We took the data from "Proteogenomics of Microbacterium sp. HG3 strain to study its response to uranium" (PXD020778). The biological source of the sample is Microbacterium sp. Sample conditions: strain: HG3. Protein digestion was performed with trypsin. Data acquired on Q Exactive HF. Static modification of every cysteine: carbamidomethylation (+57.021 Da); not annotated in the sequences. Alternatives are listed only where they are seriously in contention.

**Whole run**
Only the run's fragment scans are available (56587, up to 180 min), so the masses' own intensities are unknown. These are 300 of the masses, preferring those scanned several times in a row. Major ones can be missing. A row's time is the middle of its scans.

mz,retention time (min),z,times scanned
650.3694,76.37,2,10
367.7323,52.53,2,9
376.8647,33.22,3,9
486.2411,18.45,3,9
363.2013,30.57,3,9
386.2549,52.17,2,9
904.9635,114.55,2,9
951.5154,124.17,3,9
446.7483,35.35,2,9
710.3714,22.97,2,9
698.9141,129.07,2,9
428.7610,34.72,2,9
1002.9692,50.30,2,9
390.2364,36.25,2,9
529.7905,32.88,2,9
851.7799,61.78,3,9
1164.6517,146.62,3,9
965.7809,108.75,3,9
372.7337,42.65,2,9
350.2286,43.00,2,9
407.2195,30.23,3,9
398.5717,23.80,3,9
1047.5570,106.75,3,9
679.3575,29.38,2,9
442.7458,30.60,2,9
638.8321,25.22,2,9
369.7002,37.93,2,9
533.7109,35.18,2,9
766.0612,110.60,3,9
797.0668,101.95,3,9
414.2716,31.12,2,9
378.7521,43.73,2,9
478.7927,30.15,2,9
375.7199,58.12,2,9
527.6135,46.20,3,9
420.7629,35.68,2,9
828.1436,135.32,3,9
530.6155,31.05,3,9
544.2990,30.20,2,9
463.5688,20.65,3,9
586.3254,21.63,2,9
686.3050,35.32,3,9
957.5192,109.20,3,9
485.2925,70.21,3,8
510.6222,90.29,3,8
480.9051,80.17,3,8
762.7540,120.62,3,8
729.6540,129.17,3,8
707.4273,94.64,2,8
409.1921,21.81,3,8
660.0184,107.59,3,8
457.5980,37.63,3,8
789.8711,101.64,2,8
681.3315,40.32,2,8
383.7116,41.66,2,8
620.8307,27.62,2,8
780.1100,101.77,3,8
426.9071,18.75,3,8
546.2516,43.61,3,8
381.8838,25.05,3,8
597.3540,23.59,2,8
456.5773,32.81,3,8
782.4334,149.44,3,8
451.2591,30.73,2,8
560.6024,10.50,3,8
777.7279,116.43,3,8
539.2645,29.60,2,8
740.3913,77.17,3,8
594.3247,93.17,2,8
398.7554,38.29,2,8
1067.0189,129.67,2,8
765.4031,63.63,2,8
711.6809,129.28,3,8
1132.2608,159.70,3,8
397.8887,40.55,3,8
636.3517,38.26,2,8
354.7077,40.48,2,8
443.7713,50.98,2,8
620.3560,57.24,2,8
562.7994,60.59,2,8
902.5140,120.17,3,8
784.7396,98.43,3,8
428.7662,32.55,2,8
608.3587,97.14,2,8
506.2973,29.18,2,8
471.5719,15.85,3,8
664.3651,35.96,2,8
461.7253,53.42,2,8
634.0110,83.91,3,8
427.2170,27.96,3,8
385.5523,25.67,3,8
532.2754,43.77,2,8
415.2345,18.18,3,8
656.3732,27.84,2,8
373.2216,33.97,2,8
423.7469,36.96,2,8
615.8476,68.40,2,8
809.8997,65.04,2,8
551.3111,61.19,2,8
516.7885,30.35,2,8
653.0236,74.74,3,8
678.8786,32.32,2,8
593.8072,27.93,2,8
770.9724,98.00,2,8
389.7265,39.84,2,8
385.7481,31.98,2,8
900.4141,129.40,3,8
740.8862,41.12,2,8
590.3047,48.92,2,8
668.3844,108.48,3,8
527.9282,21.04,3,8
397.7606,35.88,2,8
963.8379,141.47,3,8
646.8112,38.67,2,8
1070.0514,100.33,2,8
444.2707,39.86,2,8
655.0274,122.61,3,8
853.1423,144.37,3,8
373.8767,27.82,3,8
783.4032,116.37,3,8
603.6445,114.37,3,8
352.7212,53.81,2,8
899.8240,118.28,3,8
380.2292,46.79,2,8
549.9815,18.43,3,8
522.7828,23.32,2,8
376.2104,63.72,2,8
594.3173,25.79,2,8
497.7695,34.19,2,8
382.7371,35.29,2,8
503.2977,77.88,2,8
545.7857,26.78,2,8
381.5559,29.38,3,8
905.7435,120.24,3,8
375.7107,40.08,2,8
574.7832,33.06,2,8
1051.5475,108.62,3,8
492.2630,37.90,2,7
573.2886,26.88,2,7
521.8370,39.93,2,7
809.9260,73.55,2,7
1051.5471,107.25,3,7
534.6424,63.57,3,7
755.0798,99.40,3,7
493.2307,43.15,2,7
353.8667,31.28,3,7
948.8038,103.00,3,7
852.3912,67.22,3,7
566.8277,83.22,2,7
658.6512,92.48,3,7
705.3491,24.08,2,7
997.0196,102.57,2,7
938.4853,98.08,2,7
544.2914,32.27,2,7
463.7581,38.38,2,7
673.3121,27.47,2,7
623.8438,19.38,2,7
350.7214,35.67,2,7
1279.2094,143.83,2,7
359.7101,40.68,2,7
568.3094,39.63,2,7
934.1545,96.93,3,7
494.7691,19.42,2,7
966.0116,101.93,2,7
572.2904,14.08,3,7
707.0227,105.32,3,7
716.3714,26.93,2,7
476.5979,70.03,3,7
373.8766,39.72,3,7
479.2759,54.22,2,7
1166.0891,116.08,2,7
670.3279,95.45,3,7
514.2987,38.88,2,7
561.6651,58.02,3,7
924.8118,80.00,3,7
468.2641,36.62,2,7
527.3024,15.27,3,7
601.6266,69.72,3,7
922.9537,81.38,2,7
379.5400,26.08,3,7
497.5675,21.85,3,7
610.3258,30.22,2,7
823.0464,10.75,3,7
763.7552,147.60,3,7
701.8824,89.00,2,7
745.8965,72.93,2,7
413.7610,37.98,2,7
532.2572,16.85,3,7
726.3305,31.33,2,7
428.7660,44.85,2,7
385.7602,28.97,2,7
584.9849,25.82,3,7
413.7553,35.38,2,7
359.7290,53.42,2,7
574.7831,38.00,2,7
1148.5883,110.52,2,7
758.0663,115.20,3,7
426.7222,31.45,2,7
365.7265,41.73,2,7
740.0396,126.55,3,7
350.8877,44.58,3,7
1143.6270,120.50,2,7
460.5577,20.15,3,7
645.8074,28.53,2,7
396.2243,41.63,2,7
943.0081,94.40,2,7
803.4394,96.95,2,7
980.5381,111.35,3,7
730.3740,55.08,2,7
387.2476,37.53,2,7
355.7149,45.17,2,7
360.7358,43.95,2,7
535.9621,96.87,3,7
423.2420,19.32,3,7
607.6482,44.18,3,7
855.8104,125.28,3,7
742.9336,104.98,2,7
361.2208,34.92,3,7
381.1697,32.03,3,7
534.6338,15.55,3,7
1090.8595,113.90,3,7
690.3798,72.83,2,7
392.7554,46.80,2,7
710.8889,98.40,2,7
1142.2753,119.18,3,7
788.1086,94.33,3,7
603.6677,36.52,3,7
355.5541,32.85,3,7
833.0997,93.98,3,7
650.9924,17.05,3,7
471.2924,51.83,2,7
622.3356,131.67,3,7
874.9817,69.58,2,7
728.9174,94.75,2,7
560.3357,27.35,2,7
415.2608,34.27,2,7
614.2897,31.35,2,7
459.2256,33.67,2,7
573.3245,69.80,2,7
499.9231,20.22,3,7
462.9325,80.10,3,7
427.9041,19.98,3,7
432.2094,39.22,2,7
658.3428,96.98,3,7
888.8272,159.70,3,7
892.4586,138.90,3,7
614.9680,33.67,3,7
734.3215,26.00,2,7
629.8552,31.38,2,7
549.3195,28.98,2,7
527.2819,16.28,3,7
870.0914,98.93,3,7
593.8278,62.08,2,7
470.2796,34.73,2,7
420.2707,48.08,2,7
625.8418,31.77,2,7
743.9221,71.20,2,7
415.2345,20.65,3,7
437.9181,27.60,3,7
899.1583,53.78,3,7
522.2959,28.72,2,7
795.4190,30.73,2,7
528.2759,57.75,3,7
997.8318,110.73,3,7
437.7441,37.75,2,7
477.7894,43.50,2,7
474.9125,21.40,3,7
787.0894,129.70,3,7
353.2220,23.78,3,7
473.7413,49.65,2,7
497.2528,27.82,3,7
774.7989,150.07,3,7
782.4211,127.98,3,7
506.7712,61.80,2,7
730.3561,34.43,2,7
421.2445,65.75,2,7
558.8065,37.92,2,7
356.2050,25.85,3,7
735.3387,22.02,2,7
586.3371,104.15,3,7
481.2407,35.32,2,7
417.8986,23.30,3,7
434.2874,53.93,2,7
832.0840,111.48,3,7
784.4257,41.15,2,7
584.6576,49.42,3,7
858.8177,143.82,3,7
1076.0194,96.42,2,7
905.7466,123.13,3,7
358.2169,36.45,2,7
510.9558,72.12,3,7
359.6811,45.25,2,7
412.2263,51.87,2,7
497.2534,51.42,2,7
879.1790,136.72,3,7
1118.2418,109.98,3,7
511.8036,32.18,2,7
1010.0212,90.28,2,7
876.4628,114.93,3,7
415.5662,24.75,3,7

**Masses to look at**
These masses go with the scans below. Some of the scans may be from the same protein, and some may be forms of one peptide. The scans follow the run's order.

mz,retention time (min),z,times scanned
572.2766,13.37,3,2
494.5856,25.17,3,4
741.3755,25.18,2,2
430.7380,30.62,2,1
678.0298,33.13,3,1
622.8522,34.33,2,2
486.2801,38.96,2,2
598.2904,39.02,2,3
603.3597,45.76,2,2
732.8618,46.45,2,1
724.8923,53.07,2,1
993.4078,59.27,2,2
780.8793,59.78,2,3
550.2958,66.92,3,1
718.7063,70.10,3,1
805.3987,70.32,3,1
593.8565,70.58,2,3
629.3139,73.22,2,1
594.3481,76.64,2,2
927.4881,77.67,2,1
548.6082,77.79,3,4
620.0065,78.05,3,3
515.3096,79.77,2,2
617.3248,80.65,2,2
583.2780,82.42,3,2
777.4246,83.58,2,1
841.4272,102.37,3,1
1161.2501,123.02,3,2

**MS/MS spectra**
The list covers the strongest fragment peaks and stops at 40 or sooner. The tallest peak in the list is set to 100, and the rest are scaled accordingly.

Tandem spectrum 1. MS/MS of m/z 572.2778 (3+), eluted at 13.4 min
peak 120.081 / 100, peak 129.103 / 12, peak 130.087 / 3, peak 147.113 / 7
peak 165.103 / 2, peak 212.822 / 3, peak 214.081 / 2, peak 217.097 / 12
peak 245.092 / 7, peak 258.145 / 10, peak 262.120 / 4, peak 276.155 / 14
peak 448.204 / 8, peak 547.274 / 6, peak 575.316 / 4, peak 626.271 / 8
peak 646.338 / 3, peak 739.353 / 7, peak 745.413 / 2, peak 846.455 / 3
Match: FNGGNNAGHTVVVGDEK - 0.99
Protein: Adenylosuccinate synthase (NMQ05_00465, A0ACD4B5X1, Microbacterium maritypicum)
Labelled peaks: 147.113: y1, 276.155: y2, 448.204: y4, 547.274: y5, 646.338: y6, 745.413: y7, 846.455: y8, 262.120: b2, 129.103: y1-H2O, 130.087: y1-NH3, 258.145: y2-H2O, 245.092: b2-NH3, 120.081: imm F

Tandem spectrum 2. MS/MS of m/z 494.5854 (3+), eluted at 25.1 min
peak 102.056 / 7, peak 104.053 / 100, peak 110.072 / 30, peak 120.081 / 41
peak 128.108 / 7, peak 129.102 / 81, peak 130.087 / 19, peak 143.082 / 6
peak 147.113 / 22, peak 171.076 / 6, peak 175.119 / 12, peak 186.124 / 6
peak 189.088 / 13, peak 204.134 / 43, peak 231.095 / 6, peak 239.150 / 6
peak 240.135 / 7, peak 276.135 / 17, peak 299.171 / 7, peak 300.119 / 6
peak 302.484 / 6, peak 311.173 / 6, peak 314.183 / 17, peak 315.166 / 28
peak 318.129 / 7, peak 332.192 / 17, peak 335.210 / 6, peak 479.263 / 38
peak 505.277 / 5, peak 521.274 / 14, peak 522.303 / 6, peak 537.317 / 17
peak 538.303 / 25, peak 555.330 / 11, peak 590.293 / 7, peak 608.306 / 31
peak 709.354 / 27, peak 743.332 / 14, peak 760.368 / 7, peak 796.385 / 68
Match: QKLNAMSTEFQGK - 0.99
Protein: Amidophosphoribosyltransferase (purF, A0A4Y4B4J9, Microbacterium maritypicum)
Labelled peaks: 147.113: y1, 204.134: y2, 332.192: y3, 479.263: y4, 240.135: y4^2, 608.306: y5, 709.354: y6, 796.385: y7, 555.330: b5, 129.102: y1-H2O, 130.087: y1-NH3, 186.124: y2-H2O, 314.183: y3-H2O, 315.166: y3-NH3, 590.293: y5-H2O, 239.150: b2-H2O, 537.317: b5-H2O, 538.303: b5-NH3, 171.076: internal ST-H2O, 189.088: internal ST, 276.135: internal FQ, 299.171: internal LNA, 300.119: internal STE-H2O, 318.129: internal STE, 102.056: imm E, 104.053: imm M, 120.081: imm F

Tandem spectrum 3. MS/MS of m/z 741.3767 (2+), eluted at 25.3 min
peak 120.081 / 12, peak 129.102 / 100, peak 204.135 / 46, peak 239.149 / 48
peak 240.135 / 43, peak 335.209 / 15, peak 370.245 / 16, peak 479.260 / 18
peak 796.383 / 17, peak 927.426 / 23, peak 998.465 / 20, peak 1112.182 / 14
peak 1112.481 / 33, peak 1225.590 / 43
Same neutral mass as scan 2, at another charge and at about the same time. The peaks in common include scan 2's y2, y4 and y7.
Match: QKLNAMSTEFQGK - 0.99
Protein: Amidophosphoribosyltransferase (purF, A0A4Y4B4J9, Microbacterium maritypicum)
Labelled peaks: 204.135: y2, 479.260: y4, 796.383: y7, 927.426: y8, 998.465: y9, 1225.590: y11, 370.245: b3, 129.102: y1-H2O, 239.149: b2-H2O, 240.135: b2-NH3, 120.081: imm F

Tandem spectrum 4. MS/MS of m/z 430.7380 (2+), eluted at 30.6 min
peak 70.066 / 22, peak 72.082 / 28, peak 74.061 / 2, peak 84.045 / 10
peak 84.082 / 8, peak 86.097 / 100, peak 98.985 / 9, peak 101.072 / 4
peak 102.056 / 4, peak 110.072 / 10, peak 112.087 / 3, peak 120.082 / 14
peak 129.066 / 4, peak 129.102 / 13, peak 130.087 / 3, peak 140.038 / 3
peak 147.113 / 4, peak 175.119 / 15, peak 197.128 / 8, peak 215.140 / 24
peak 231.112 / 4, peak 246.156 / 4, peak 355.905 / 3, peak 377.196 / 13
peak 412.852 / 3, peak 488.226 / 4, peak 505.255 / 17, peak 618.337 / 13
Match: EIIQMAR - 0.99
Protein: Amidophosphoribosyltransferase (purF, A0A4Y4B4J9, Microbacterium maritypicum)
Labelled peaks: 175.119: y1, 246.156: y2, 377.196: y3, 505.255: y4, 618.337: y5, 488.226: y4-NH3, 102.056: a1, 215.140: a2, 84.045: imm E-H2O, 86.097: imm L/I, 101.072: imm Q, 112.087: imm R-NH3

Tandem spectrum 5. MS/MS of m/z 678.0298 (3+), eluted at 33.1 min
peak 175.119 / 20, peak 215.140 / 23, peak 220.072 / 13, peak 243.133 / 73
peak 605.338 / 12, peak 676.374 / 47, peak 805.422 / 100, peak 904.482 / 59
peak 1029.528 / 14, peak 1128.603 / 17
Match: LEVKPMTETVVEANSTKR - 0.90
Labelled peaks: 175.119: y1, 605.338: y5, 676.374: y6, 805.422: y7, 904.482: y8, 243.133: b2, 1029.528: b9, 1128.603: b10, 215.140: a2

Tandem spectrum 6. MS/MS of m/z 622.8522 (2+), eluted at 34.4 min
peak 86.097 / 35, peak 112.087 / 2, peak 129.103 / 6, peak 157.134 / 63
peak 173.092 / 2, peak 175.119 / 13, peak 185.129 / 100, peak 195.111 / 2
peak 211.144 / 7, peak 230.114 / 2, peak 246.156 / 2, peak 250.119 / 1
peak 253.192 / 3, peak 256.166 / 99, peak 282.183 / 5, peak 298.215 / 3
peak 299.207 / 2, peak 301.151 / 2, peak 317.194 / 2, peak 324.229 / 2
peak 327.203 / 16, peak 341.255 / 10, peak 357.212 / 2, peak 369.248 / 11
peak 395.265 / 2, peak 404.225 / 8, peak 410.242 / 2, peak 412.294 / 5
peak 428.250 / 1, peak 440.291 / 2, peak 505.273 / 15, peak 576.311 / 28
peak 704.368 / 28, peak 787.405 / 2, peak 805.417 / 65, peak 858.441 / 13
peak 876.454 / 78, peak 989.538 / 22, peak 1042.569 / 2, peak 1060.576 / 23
Match: ALALATQATSAAR - 0.99
Labelled peaks: 175.119: y1, 246.156: y2, 317.194: y3, 404.225: y4, 505.273: y5, 576.311: y6, 704.368: y7, 805.417: y8, 876.454: y9, 989.538: y10, 1060.576: y11, 185.129: b2, 256.166: b3, 369.248: b4, 440.291: b5, 787.405: y8-H2O, 858.441: y9-H2O, 1042.569: y11-H2O, 157.134: a2, 341.255: a4, 412.294: a5, 173.092: internal AT, 230.114: internal TQ, 298.215: internal LAL, 301.151: internal ATQ, 357.212: internal ALAT, 86.097: imm L/I, 112.087: imm R-NH3

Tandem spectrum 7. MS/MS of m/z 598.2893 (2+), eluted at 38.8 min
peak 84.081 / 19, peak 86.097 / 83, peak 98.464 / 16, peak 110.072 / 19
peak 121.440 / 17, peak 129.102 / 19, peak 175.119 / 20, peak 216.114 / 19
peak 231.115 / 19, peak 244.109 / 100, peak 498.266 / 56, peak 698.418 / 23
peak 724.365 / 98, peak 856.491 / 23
Match: GWVEPEPPER - 0.90
Protein: Glutamate synthase subunit beta (NMQ05_08940, A0ACD4BB32, Microbacterium maritypicum)
Labelled peaks: 175.119: y1, 498.266: y4, 724.365: y6, 244.109: b2, 216.114: a2

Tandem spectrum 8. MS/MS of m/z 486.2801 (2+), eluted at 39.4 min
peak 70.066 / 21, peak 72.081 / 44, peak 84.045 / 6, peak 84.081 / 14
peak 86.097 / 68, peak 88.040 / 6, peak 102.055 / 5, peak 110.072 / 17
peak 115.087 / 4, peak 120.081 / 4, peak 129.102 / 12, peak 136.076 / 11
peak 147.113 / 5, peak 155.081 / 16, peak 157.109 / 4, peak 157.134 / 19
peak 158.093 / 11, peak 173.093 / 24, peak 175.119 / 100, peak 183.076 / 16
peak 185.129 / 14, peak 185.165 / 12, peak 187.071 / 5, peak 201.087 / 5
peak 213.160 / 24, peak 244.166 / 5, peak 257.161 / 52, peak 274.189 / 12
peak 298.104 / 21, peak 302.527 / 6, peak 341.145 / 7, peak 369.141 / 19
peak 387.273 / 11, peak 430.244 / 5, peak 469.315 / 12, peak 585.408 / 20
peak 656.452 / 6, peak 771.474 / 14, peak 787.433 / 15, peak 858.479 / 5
Match: EADAVVLVR - 0.99
Labelled peaks: 175.119: y1, 274.189: y2, 387.273: y3, 585.408: y5, 656.452: y6, 771.474: y7, 201.087: b2, 157.109: y1-H2O, 158.093: y1-NH3, 257.161: y2-NH3, 469.315: y4-NH3, 183.076: b2-H2O, 298.104: b3-H2O, 369.141: b4-H2O, 102.055: a1, 173.093: a2, 185.165: internal VL-CO, 187.071: internal AD, 213.160: internal VL, 72.081: imm V, 84.045: imm E-H2O, 86.097: imm L/I, 88.040: imm D

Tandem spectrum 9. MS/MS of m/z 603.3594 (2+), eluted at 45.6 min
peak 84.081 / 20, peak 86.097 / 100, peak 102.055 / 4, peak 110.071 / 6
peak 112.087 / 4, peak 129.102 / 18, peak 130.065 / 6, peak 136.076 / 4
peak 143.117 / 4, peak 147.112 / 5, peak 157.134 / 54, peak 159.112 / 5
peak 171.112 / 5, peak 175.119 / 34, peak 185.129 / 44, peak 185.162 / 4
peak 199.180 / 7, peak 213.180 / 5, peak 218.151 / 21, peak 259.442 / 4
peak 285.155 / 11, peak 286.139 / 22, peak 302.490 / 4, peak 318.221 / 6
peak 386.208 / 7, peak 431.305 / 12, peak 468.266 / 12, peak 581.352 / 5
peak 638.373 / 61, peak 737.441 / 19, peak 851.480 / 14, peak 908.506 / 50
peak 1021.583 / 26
Match: ALLGNVGLGHVR - 0.99
Protein: Amidophosphoribosyltransferase (purF, A0A4Y4B4J9, Microbacterium maritypicum)
Labelled peaks: 175.119: y1, 468.266: y4, 581.352: y5, 638.373: y6, 737.441: y7, 851.480: y8, 908.506: y9, 1021.583: y10, 185.129: b2, 157.134: a2, 143.117: internal LG-CO, 171.112: internal LG, 285.155: internal LGN, 86.097: imm L/I, 110.071: imm H, 112.087: imm R-NH3

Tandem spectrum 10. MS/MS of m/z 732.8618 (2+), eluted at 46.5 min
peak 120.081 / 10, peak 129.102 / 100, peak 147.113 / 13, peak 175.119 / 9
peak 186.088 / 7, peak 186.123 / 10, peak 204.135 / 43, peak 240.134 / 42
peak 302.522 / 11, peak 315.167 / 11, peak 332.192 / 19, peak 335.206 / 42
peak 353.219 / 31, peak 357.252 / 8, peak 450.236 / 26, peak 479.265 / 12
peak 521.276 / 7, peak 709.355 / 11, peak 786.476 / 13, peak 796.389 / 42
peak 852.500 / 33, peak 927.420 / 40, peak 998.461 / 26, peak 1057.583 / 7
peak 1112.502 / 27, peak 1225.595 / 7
Compared with scan 2, this peptide measures about 17.03 Da lighter. Recurring here: that scan's y1, y2, y3, y4, y6 and y7.
Match: (pyro)-QKLNAMSTEFQGK - 0.99
Protein: Amidophosphoribosyltransferase (purF, A0A4Y4B4J9, Microbacterium maritypicum)
Labelled peaks: 147.113: y1, 204.135: y2, 332.192: y3, 479.265: y4, 709.355: y6, 796.389: y7, 927.420: y8, 998.461: y9, 1112.502: y10, 1225.595: y11, 240.134: b2, 353.219: b3, 129.102: y1-H2O, 186.123: y2-H2O, 315.167: y3-NH3, 335.206: b3-H2O, 450.236: b4-NH3, 521.276: b5-NH3, 186.088: internal NA, 120.081: imm F

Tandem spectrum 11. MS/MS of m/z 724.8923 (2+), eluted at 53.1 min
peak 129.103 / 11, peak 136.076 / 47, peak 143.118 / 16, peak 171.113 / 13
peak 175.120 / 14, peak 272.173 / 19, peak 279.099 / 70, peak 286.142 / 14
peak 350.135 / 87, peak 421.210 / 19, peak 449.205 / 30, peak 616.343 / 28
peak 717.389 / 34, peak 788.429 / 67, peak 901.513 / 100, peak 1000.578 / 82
Match: YDAVVIATGSTVPR - 0.99
Protein: Glutamate synthase subunit beta (NMQ05_08940, A0ACD4BB32, Microbacterium maritypicum)
Labelled peaks: 175.120: y1, 272.173: y2, 616.343: y6, 717.389: y7, 788.429: y8, 901.513: y9, 1000.578: y10, 279.099: b2, 350.135: b3, 449.205: b4, 421.210: a4, 143.118: internal AV-CO, 171.113: internal AV, 286.142: internal DAV, 136.076: imm Y

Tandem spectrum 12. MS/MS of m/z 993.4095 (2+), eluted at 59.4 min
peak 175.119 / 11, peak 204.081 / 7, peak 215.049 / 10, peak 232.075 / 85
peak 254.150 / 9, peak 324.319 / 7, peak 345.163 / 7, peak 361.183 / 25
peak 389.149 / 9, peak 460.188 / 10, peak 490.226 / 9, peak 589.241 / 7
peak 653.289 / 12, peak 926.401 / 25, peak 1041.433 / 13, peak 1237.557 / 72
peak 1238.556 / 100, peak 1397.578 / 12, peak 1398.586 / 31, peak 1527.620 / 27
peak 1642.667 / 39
Match: ACIDECPVDCIYEGER - 0.99
Protein: Ferredoxin (PWF71_11035, A0AAJ5SK14, Microbacterium maritypicum)
Labelled peaks: 175.119: y1, 361.183: y3, 490.226: y4, 653.289: y5, 926.401: y7, 1041.433: y8, 1237.557: y10, 1397.578: y11, 232.075: b2, 345.163: b3, 460.188: b4, 204.081: a2, 389.149: internal CID, 1238.556: y10 isotope

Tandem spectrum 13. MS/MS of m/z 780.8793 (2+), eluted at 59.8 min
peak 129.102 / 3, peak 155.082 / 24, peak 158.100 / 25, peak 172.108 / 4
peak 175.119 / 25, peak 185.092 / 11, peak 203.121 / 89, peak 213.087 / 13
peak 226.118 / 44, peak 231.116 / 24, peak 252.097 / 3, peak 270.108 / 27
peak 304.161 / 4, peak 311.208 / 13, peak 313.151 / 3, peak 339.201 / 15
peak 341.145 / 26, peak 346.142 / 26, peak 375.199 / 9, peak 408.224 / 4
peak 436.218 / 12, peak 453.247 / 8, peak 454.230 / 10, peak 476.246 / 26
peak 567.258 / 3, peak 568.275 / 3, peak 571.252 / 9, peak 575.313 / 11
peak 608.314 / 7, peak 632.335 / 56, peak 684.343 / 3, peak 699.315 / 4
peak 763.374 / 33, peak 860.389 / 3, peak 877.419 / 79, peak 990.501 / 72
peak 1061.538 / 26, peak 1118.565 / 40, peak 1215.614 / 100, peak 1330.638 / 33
Match: MVDPGALNMGVTAER - 0.99
Protein: Thiolase family protein (NMQ05_08500, A0ACD4BAB6, Microbacterium maritypicum)
Labelled peaks: 175.119: y1, 304.161: y2, 375.199: y3, 476.246: y4, 575.313: y5, 632.335: y6, 763.374: y7, 877.419: y8, 990.501: y9, 1061.538: y10, 1118.565: y11, 1215.614: y12, 608.314: y12^2, 1330.638: y13, 231.116: b2, 346.142: b3, 571.252: b6, 684.343: b7, 860.389: y8-NH3, 203.121: a2, 155.082: internal PG, 185.092: internal DP-CO, 213.087: internal DP, 226.118: internal PGA, 270.108: internal DPG, 339.201: internal PGAL, 341.145: internal DPGA, 453.247: internal PGALN

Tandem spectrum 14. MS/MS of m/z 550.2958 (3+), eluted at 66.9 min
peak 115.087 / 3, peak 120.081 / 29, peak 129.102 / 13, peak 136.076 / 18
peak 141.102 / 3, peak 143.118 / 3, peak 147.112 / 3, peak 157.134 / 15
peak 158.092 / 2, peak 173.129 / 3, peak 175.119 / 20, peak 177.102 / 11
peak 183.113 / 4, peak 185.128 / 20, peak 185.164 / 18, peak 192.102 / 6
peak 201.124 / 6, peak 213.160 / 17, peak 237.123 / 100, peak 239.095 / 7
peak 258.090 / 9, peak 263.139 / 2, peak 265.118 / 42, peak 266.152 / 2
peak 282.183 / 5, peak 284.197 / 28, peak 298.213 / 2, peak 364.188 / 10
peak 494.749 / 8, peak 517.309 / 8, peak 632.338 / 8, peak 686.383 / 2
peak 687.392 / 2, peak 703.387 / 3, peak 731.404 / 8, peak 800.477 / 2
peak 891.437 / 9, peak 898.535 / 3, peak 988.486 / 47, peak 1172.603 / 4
Match: TYVIALPCVDVKDR - 0.99
Protein: Ferredoxin (PWF71_11035, A0AAJ5SK14, Microbacterium maritypicum)
Labelled peaks: 175.119: y1, 517.309: y4, 632.338: y5, 731.404: y6, 891.437: y7, 988.486: y8, 494.749: y8^2, 1172.603: y10, 265.118: b2, 364.188: b3, 158.092: y1-NH3, 237.123: a2, 157.134: internal IA-CO, 185.128: internal IA, 185.164: internal VI-CO, 213.160: internal VI, 258.090: internal PC, 263.139: internal YV, 282.183: internal ALP, 284.197: internal VIA, 298.213: internal IAL, 136.076: imm Y

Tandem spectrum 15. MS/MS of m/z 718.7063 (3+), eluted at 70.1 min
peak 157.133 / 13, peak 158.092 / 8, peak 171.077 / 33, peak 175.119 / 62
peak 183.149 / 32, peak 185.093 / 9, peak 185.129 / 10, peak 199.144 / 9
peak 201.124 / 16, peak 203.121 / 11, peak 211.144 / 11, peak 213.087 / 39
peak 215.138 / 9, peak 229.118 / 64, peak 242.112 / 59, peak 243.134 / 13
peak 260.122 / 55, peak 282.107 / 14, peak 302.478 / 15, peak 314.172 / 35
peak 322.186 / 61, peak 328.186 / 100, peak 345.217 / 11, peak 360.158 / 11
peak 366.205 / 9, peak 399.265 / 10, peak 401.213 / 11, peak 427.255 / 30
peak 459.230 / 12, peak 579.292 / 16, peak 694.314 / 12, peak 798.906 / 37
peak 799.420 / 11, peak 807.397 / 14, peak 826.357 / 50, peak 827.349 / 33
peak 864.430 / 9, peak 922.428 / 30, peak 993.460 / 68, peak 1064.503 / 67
Match: IDVVMPIPDSSRPAAMEVAR - 0.90
Protein: Amidophosphoribosyltransferase (purF, A0A4Y4B4J9, Microbacterium maritypicum)
Labelled peaks: 175.119: y1, 798.906: y15^2, 864.430: y16^2, 229.118: b2, 328.186: b3, 427.255: b4, 158.092: y1-NH3, 579.292: y11-NH3^2, 201.124: a2, 314.172: internal DVV, 360.158: internal MEV
Probably mixed in: TSALAADLDAADFR (2+, m/z 718.85): 260.122: b3, 322.186: y2, 694.314: y6, 807.397: y7, 922.428: y8, 993.460: y9, 1064.503: y10

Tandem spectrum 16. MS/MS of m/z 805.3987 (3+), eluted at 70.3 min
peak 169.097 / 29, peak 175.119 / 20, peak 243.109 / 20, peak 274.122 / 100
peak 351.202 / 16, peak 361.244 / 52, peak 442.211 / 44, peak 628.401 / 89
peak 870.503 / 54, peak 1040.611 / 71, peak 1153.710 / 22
Match: LCPAPCESSCVLGINQPAVTIK - 0.90
Protein: Glutamate synthase subunit beta (NMQ05_08940, A0ACD4BB32, Microbacterium maritypicum)
Labelled peaks: 361.244: y3, 628.401: y6, 870.503: y8, 1040.611: y10, 274.122: b2, 442.211: b4, 169.097: internal PA, 243.109: internal NQ

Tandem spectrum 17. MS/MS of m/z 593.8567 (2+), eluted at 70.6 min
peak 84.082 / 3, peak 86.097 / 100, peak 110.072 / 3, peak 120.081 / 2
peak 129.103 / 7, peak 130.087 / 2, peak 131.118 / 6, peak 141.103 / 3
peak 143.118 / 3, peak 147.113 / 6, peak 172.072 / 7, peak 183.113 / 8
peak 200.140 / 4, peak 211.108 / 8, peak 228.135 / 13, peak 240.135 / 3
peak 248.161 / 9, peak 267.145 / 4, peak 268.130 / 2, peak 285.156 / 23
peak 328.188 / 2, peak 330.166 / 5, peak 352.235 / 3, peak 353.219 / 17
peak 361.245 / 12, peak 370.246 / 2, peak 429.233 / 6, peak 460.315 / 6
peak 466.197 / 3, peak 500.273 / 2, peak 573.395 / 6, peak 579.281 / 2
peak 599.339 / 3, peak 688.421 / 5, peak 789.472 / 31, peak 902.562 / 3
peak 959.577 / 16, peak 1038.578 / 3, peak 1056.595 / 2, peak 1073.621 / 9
Match: INGITDLVLTK - 0.99
Protein: Adenylosuccinate synthase (NMQ05_00465, A0ACD4B5X1, Microbacterium maritypicum)
Labelled peaks: 147.113: y1, 248.161: y2, 361.245: y3, 460.315: y4, 573.395: y5, 688.421: y6, 789.472: y7, 902.562: y8, 959.577: y9, 1073.621: y10, 228.135: b2, 285.156: b3, 129.103: y1-H2O, 130.087: y1-NH3, 1056.595: y10-NH3, 211.108: b2-NH3, 267.145: b3-H2O, 268.130: b3-NH3, 200.140: a2, 172.072: internal NG, 328.188: internal DLV, 330.166: internal ITD, 429.233: internal TDLV, 84.082: imm K-NH3, 86.097: imm L/I

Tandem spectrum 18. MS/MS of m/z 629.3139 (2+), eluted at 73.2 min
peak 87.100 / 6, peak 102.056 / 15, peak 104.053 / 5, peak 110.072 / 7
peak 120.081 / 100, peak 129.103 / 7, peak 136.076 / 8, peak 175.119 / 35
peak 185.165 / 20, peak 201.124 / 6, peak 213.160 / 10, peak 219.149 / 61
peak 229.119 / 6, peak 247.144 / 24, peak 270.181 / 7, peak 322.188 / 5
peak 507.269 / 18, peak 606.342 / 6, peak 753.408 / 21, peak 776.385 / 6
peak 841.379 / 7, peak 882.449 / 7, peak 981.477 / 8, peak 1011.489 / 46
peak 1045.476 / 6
Match: FVEEFVGQFR - 0.90
Labelled peaks: 175.119: y1, 322.188: y2, 507.269: y4, 606.342: y5, 753.408: y6, 882.449: y7, 1011.489: y8, 247.144: b2, 219.149: a2, 201.124: internal VE-CO, 229.119: internal VE, 102.056: imm E, 120.081: imm F

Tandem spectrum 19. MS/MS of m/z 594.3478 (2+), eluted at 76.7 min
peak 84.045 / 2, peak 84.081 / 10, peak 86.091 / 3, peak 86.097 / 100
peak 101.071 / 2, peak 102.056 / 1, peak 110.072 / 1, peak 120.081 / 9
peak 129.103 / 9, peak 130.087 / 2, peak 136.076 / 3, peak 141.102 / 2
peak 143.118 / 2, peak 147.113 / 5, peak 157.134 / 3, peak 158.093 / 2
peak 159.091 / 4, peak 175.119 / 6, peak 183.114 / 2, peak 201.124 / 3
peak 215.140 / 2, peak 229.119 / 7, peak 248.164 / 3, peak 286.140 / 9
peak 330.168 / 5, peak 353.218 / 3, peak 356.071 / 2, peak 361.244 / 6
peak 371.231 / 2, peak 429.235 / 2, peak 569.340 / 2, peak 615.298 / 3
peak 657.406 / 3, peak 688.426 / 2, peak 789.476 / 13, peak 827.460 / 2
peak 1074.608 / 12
Compared with scan 17, this peptide measures about 0.98 Da heavier. Shared peaks include scan 17's y1, y2, y3, y6 and y7. Shifted by that mass: scan 17's b2 to 229.119, b3 to 286.140, y10 to 1074.608.
Match: IN(deam)GITDLVLTK - 0.99
Protein: Adenylosuccinate synthase (NMQ05_00465, A0ACD4B5X1, Microbacterium maritypicum)
Labelled peaks: 147.113: y1, 248.164: y2, 361.244: y3, 688.426: y6, 789.476: y7, 1074.608: y10, 229.119: b2, 286.140: b3, 615.298: b6, 827.460: b8, 129.103: y1-H2O, 130.087: y1-NH3, 201.124: a2, 215.140: internal IT, 330.168: internal ITD, 429.235: internal TDLV, 84.081: imm K-NH3, 86.097: imm L/I

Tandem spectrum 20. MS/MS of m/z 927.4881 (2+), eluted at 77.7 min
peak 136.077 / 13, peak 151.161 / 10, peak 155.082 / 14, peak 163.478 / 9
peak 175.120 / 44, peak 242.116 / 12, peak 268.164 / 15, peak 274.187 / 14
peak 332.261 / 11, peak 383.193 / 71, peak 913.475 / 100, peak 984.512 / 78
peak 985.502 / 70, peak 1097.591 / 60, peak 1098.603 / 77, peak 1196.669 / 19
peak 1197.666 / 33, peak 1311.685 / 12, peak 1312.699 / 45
Match: STSPGLDVIAPLNDAEVR - 0.90
Labelled peaks: 175.120: y1, 274.187: y2, 913.475: y8, 984.512: y9, 1097.591: y10, 1196.669: y11, 1311.685: y12, 155.082: internal PG, 242.116: internal SPG, 268.164: internal PGL, 383.193: internal PGLD, 1098.603: y10 isotope

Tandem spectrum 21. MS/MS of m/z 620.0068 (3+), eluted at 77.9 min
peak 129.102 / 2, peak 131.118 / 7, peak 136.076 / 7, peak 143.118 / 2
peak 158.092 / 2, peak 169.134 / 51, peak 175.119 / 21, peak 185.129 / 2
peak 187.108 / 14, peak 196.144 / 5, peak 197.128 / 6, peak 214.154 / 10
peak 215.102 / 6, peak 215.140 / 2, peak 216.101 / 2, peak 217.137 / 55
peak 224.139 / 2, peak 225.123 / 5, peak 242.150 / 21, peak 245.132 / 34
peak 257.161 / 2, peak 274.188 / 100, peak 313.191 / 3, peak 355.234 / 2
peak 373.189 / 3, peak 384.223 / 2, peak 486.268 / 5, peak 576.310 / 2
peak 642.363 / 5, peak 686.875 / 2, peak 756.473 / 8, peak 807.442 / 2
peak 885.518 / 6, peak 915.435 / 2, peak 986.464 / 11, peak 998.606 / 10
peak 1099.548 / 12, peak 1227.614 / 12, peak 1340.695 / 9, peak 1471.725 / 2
Match: LMIQLAAQFAERPDVR - 0.90
Protein: Thiolase family protein (NMQ05_08500, A0ACD4BAB6, Microbacterium maritypicum)
Labelled peaks: 175.119: y1, 274.188: y2, 642.363: y5, 807.442: y14^2, 245.132: b2, 686.875: b12^2, 158.092: y1-NH3, 257.161: y2-NH3, 217.137: a2, 185.129: internal LA, 187.108: internal DV-CO, 214.154: internal IQ-CO, 215.102: internal DV, 242.150: internal IQ, 355.234: internal IQL, 373.189: internal MIQ, 384.223: internal QLAA

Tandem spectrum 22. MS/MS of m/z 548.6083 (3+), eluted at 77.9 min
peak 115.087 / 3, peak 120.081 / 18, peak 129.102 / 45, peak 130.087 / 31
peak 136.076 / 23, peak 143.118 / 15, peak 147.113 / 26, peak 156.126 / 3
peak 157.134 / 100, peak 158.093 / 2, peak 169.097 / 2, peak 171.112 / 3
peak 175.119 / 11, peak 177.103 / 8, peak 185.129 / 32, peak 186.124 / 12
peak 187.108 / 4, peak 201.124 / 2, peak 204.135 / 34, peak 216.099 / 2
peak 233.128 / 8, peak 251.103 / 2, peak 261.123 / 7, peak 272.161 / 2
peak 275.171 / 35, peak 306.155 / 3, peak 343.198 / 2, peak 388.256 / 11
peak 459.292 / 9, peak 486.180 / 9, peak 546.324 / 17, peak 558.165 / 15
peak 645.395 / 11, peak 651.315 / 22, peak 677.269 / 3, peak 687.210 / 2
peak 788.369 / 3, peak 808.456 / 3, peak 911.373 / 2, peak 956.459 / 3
Match: no confident match

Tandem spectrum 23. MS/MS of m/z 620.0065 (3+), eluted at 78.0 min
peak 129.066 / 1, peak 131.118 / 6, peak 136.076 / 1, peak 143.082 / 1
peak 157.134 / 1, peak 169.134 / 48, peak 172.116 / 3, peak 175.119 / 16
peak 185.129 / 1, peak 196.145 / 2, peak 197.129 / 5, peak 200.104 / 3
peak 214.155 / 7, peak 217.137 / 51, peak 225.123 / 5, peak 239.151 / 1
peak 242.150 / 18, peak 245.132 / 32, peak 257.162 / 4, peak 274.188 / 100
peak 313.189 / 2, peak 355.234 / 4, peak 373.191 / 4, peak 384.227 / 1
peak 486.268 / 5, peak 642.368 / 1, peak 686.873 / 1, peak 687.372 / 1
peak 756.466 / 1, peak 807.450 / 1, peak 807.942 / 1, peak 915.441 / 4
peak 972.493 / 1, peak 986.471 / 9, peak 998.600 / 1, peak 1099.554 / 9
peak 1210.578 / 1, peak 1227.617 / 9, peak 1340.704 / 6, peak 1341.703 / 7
Same precursor as scan 21 and at about the same time. Shared peaks include scan 21's b2, b12^2, y1, y2 and y5.
Match: LMIQLAAQFAERPDVR - 0.90
Protein: Thiolase family protein (NMQ05_08500, A0ACD4BAB6, Microbacterium maritypicum)
Labelled peaks: 175.119: y1, 274.188: y2, 642.368: y5, 245.132: b2, 686.873: b12^2, 257.162: y2-NH3, 972.493: y8-NH3, 217.137: a2, 143.082: internal AA, 157.134: internal LA-CO, 185.129: internal LA, 200.104: internal AQ, 214.155: internal IQ-CO, 242.150: internal IQ, 313.189: internal QLA, 355.234: internal IQL, 373.191: internal MIQ, 384.227: internal QLAA, 687.372: b12^2 isotope

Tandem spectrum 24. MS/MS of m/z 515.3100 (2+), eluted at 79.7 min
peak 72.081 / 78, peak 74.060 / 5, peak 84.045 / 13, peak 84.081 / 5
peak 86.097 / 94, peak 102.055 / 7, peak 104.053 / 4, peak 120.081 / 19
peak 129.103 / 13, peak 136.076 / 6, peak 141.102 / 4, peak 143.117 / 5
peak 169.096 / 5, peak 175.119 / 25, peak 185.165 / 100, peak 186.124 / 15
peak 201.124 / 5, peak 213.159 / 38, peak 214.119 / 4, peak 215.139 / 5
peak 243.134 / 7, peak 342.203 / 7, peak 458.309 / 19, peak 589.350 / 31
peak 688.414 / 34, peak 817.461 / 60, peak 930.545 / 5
Match: VLEVMGLIR - 0.99
Protein: GntR family transcriptional regulator (PWF71_13095, A0AAJ5SKL9, Microbacterium maritypicum)
Labelled peaks: 175.119: y1, 458.309: y4, 589.350: y5, 688.414: y6, 817.461: y7, 930.545: y8, 213.159: b2, 342.203: b3, 185.165: a2, 215.139: internal LE-CO, 243.134: internal LE, 72.081: imm V, 84.045: imm E-H2O, 86.097: imm L/I, 102.055: imm E, 104.053: imm M

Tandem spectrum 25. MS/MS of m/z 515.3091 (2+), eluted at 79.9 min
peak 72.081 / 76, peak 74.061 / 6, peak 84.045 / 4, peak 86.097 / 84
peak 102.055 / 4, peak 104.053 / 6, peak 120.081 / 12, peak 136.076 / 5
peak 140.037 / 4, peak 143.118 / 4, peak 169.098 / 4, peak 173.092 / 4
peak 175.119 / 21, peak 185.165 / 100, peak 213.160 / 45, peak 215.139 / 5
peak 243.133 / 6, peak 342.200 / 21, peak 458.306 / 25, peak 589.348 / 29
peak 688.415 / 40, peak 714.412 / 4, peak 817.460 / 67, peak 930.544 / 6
The same precursor as scan 24 and at about the same time. Recurring here: that scan's b2, b3, y1, y4, y5, y6, y7 and y8.
Match: VLEVMGLIR - 0.99
Protein: GntR family transcriptional regulator (PWF71_13095, A0AAJ5SKL9, Microbacterium maritypicum)
Labelled peaks: 175.119: y1, 458.306: y4, 589.348: y5, 688.415: y6, 817.460: y7, 930.544: y8, 213.160: b2, 342.200: b3, 185.165: a2, 215.139: internal LE-CO, 243.133: internal LE, 72.081: imm V, 84.045: imm E-H2O, 86.097: imm L/I, 102.055: imm E, 104.053: imm M

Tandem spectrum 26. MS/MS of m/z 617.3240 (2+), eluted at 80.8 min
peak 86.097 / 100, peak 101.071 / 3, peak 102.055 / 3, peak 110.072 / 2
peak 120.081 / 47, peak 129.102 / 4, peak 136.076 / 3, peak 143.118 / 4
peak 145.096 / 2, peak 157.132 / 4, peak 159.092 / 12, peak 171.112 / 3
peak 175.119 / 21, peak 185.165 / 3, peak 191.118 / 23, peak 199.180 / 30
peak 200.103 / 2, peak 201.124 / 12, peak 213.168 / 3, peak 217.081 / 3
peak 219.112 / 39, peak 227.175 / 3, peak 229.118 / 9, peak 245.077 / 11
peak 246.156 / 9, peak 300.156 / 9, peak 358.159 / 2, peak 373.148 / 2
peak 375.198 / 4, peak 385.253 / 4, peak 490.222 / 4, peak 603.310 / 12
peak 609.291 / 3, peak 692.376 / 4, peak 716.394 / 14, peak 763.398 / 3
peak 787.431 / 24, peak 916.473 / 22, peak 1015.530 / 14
Match: FAVEALIDEAR - 0.90
Labelled peaks: 175.119: y1, 246.156: y2, 375.198: y3, 490.222: y4, 603.310: y5, 716.394: y6, 787.431: y7, 916.473: y8, 219.112: b2, 191.118: a2, 143.118: internal AV-CO, 171.112: internal AV, 199.180: internal LI-CO, 201.124: internal VE-CO, 217.081: internal DE-CO, 227.175: internal LI, 229.118: internal VE, 245.077: internal DE, 300.156: internal AVE, 358.159: internal IDE, 86.097: imm L/I, 102.055: imm E, 120.081: imm F

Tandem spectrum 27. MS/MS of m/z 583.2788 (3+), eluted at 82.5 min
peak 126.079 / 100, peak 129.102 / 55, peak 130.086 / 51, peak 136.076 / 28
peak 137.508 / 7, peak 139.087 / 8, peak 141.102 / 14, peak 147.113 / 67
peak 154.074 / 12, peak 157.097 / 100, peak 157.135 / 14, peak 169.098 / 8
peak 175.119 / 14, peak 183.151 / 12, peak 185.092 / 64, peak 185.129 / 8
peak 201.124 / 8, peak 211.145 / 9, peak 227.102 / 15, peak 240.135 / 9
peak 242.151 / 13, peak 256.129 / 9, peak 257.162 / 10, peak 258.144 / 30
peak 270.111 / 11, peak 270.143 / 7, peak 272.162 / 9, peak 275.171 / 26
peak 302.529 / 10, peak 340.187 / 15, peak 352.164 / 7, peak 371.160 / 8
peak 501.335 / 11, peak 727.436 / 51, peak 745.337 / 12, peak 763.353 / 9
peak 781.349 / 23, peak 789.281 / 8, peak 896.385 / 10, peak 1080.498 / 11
Match: unassigned

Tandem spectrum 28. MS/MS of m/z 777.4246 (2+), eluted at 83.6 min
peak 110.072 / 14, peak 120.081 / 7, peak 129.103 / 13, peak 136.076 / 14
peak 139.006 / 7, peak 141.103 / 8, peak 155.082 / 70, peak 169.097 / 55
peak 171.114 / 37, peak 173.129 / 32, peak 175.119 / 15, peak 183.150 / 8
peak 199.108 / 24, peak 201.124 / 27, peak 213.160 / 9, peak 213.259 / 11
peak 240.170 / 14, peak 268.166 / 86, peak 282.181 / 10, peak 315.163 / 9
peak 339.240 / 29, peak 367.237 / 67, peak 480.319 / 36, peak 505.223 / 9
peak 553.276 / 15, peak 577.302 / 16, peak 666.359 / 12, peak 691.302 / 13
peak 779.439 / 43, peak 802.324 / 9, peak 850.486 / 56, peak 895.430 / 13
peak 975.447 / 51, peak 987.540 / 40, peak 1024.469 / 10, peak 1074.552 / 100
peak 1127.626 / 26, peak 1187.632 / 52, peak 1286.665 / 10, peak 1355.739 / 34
Match: PGIVIVGVQWGDEGK - 0.90
Protein: Adenylosuccinate synthase (NMQ05_00465, A0ACD4B5X1, Microbacterium maritypicum)
Labelled peaks: 505.223: y5, 691.302: y6, 975.447: y9, 1286.665: y12, 155.082: b2, 268.166: b3, 367.237: b4, 480.319: b5, 129.103: y1-H2O, 315.163: y3-H2O, 802.324: y7-NH3, 240.170: a3, 339.240: a4

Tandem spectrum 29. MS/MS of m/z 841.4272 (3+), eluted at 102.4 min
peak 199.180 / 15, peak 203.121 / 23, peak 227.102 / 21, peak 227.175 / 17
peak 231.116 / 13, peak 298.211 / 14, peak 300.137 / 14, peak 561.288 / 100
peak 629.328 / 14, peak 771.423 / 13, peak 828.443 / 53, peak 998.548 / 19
Match: MVSFAFAGVQPEIM(ox)GIGPIPSTEK - 0.60
Protein: Thiolase family protein (NMQ05_08500, A0ACD4BAB6, Microbacterium maritypicum), if the peptide is right
Labelled peaks: 561.288: y5, 771.423: y7, 828.443: y8, 998.548: y10, 231.116: b2, 300.137: b3-H2O, 203.121: a2, 227.102: internal PE

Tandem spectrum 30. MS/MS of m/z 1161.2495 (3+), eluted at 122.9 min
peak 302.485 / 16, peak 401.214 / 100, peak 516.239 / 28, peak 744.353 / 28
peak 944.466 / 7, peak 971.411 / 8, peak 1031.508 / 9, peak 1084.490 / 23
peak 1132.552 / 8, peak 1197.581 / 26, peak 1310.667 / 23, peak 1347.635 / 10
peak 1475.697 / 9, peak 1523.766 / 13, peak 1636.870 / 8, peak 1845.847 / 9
Match: HLNSSSDTELLLNVLAGELQNTTSTVDLDPER - 0.90
Protein: Amidophosphoribosyltransferase (purF, A0A4Y4B4J9, Microbacterium maritypicum)
Labelled peaks: 401.214: y3, 516.239: y4, 744.353: y6, 944.466: y8, 1031.508: y9, 1132.552: y10, 1347.635: y12, 1475.697: y13, 1845.847: y17, 971.411: b9, 1084.490: b10, 1197.581: b11, 1310.667: b12, 1523.766: b14, 1636.870: b15

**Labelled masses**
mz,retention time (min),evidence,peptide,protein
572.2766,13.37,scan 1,FNGGNNAGHTVVVGDEK,Adenylosuccinate synthase (A0ACD4B5X1)
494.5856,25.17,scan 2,QKLNAMSTEFQGK,purF
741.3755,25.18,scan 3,QKLNAMSTEFQGK,purF
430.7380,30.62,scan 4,EIIQMAR,purF
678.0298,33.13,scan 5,LEVKPMTETVVEANSTKR,-
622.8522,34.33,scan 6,ALALATQATSAAR,-
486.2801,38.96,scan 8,EADAVVLVR,-
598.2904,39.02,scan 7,GWVEPEPPER,Glutamate synthase subunit beta (A0ACD4BB32)
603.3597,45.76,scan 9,ALLGNVGLGHVR,purF
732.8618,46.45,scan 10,(pyro)-QKLNAMSTEFQGK,purF
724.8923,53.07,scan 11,YDAVVIATGSTVPR,Glutamate synthase subunit beta (A0ACD4BB32)
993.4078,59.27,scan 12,ACIDECPVDCIYEGER,Ferredoxin (A0AAJ5SK14)
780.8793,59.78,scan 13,MVDPGALNMGVTAER,Thiolase family protein (A0ACD4BAB6)
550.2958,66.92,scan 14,TYVIALPCVDVKDR,Ferredoxin (A0AAJ5SK14)
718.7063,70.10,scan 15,IDVVMPIPDSSRPAAMEVAR,purF
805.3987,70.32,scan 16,LCPAPCESSCVLGINQPAVTIK,Glutamate synthase subunit beta (A0ACD4BB32)
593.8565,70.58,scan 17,INGITDLVLTK,Adenylosuccinate synthase (A0ACD4B5X1)
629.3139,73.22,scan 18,FVEEFVGQFR,-
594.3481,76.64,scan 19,IN(deam)GITDLVLTK,Adenylosuccinate synthase (A0ACD4B5X1)
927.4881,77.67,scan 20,STSPGLDVIAPLNDAEVR,-
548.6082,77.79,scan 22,unlabelled,-
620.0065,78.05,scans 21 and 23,LMIQLAAQFAERPDVR,Thiolase family protein (A0ACD4BAB6)
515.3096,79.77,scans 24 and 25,VLEVMGLIR,GntR family transcriptional regulator (A0AAJ5SKL9)
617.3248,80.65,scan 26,FAVEALIDEAR,-
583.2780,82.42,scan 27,unlabelled,-
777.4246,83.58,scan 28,PGIVIVGVQWGDEGK,Adenylosuccinate synthase (A0ACD4B5X1)
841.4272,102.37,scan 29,MVSFAFAGVQPEIM(ox)GIGPIPSTEK (uncertain),"Thiolase family protein (A0ACD4BAB6), if the peptide is right"
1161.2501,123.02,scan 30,HLNSSSDTELLLNVLAGELQNTTSTVDLDPER,purF

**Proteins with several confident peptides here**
- Scans 1, 17, 19 and 28: 3 peptides of Adenylosuccinate synthase (NMQ05_00465, A0ACD4B5X1, Microbacterium maritypicum). These scans cover residues 2-16, 33-49 and 320-330 of its 428 residues.
- Scans 2, 3, 4, 9, 10, 15 and 30: 5 peptides of Amidophosphoribosyltransferase (purF, A0A4Y4B4J9, Microbacterium maritypicum). These scans cover residues 63-74, 123-154, 302-321, 355-367 and 384-390 of its 490 residues.
- Scans 7, 11 and 16: 3 peptides of Glutamate synthase subunit beta (NMQ05_08940, A0ACD4BB32, Microbacterium maritypicum). These scans cover residues 97-118, 132-141 and 230-243 of its 488 residues.
- Scans 12 and 14: 2 peptides of Ferredoxin (PWF71_11035, A0AAJ5SK14, Microbacterium maritypicum). These scans cover residues 2-31 of its 106 residues.
- Scans 13, 21 and 23: 2 peptides of Thiolase family protein (NMQ05_08500, A0ACD4BAB6, Microbacterium maritypicum). These scans cover residues 145-159 and 357-372 of its 401 residues. Scan 29 may belong here too.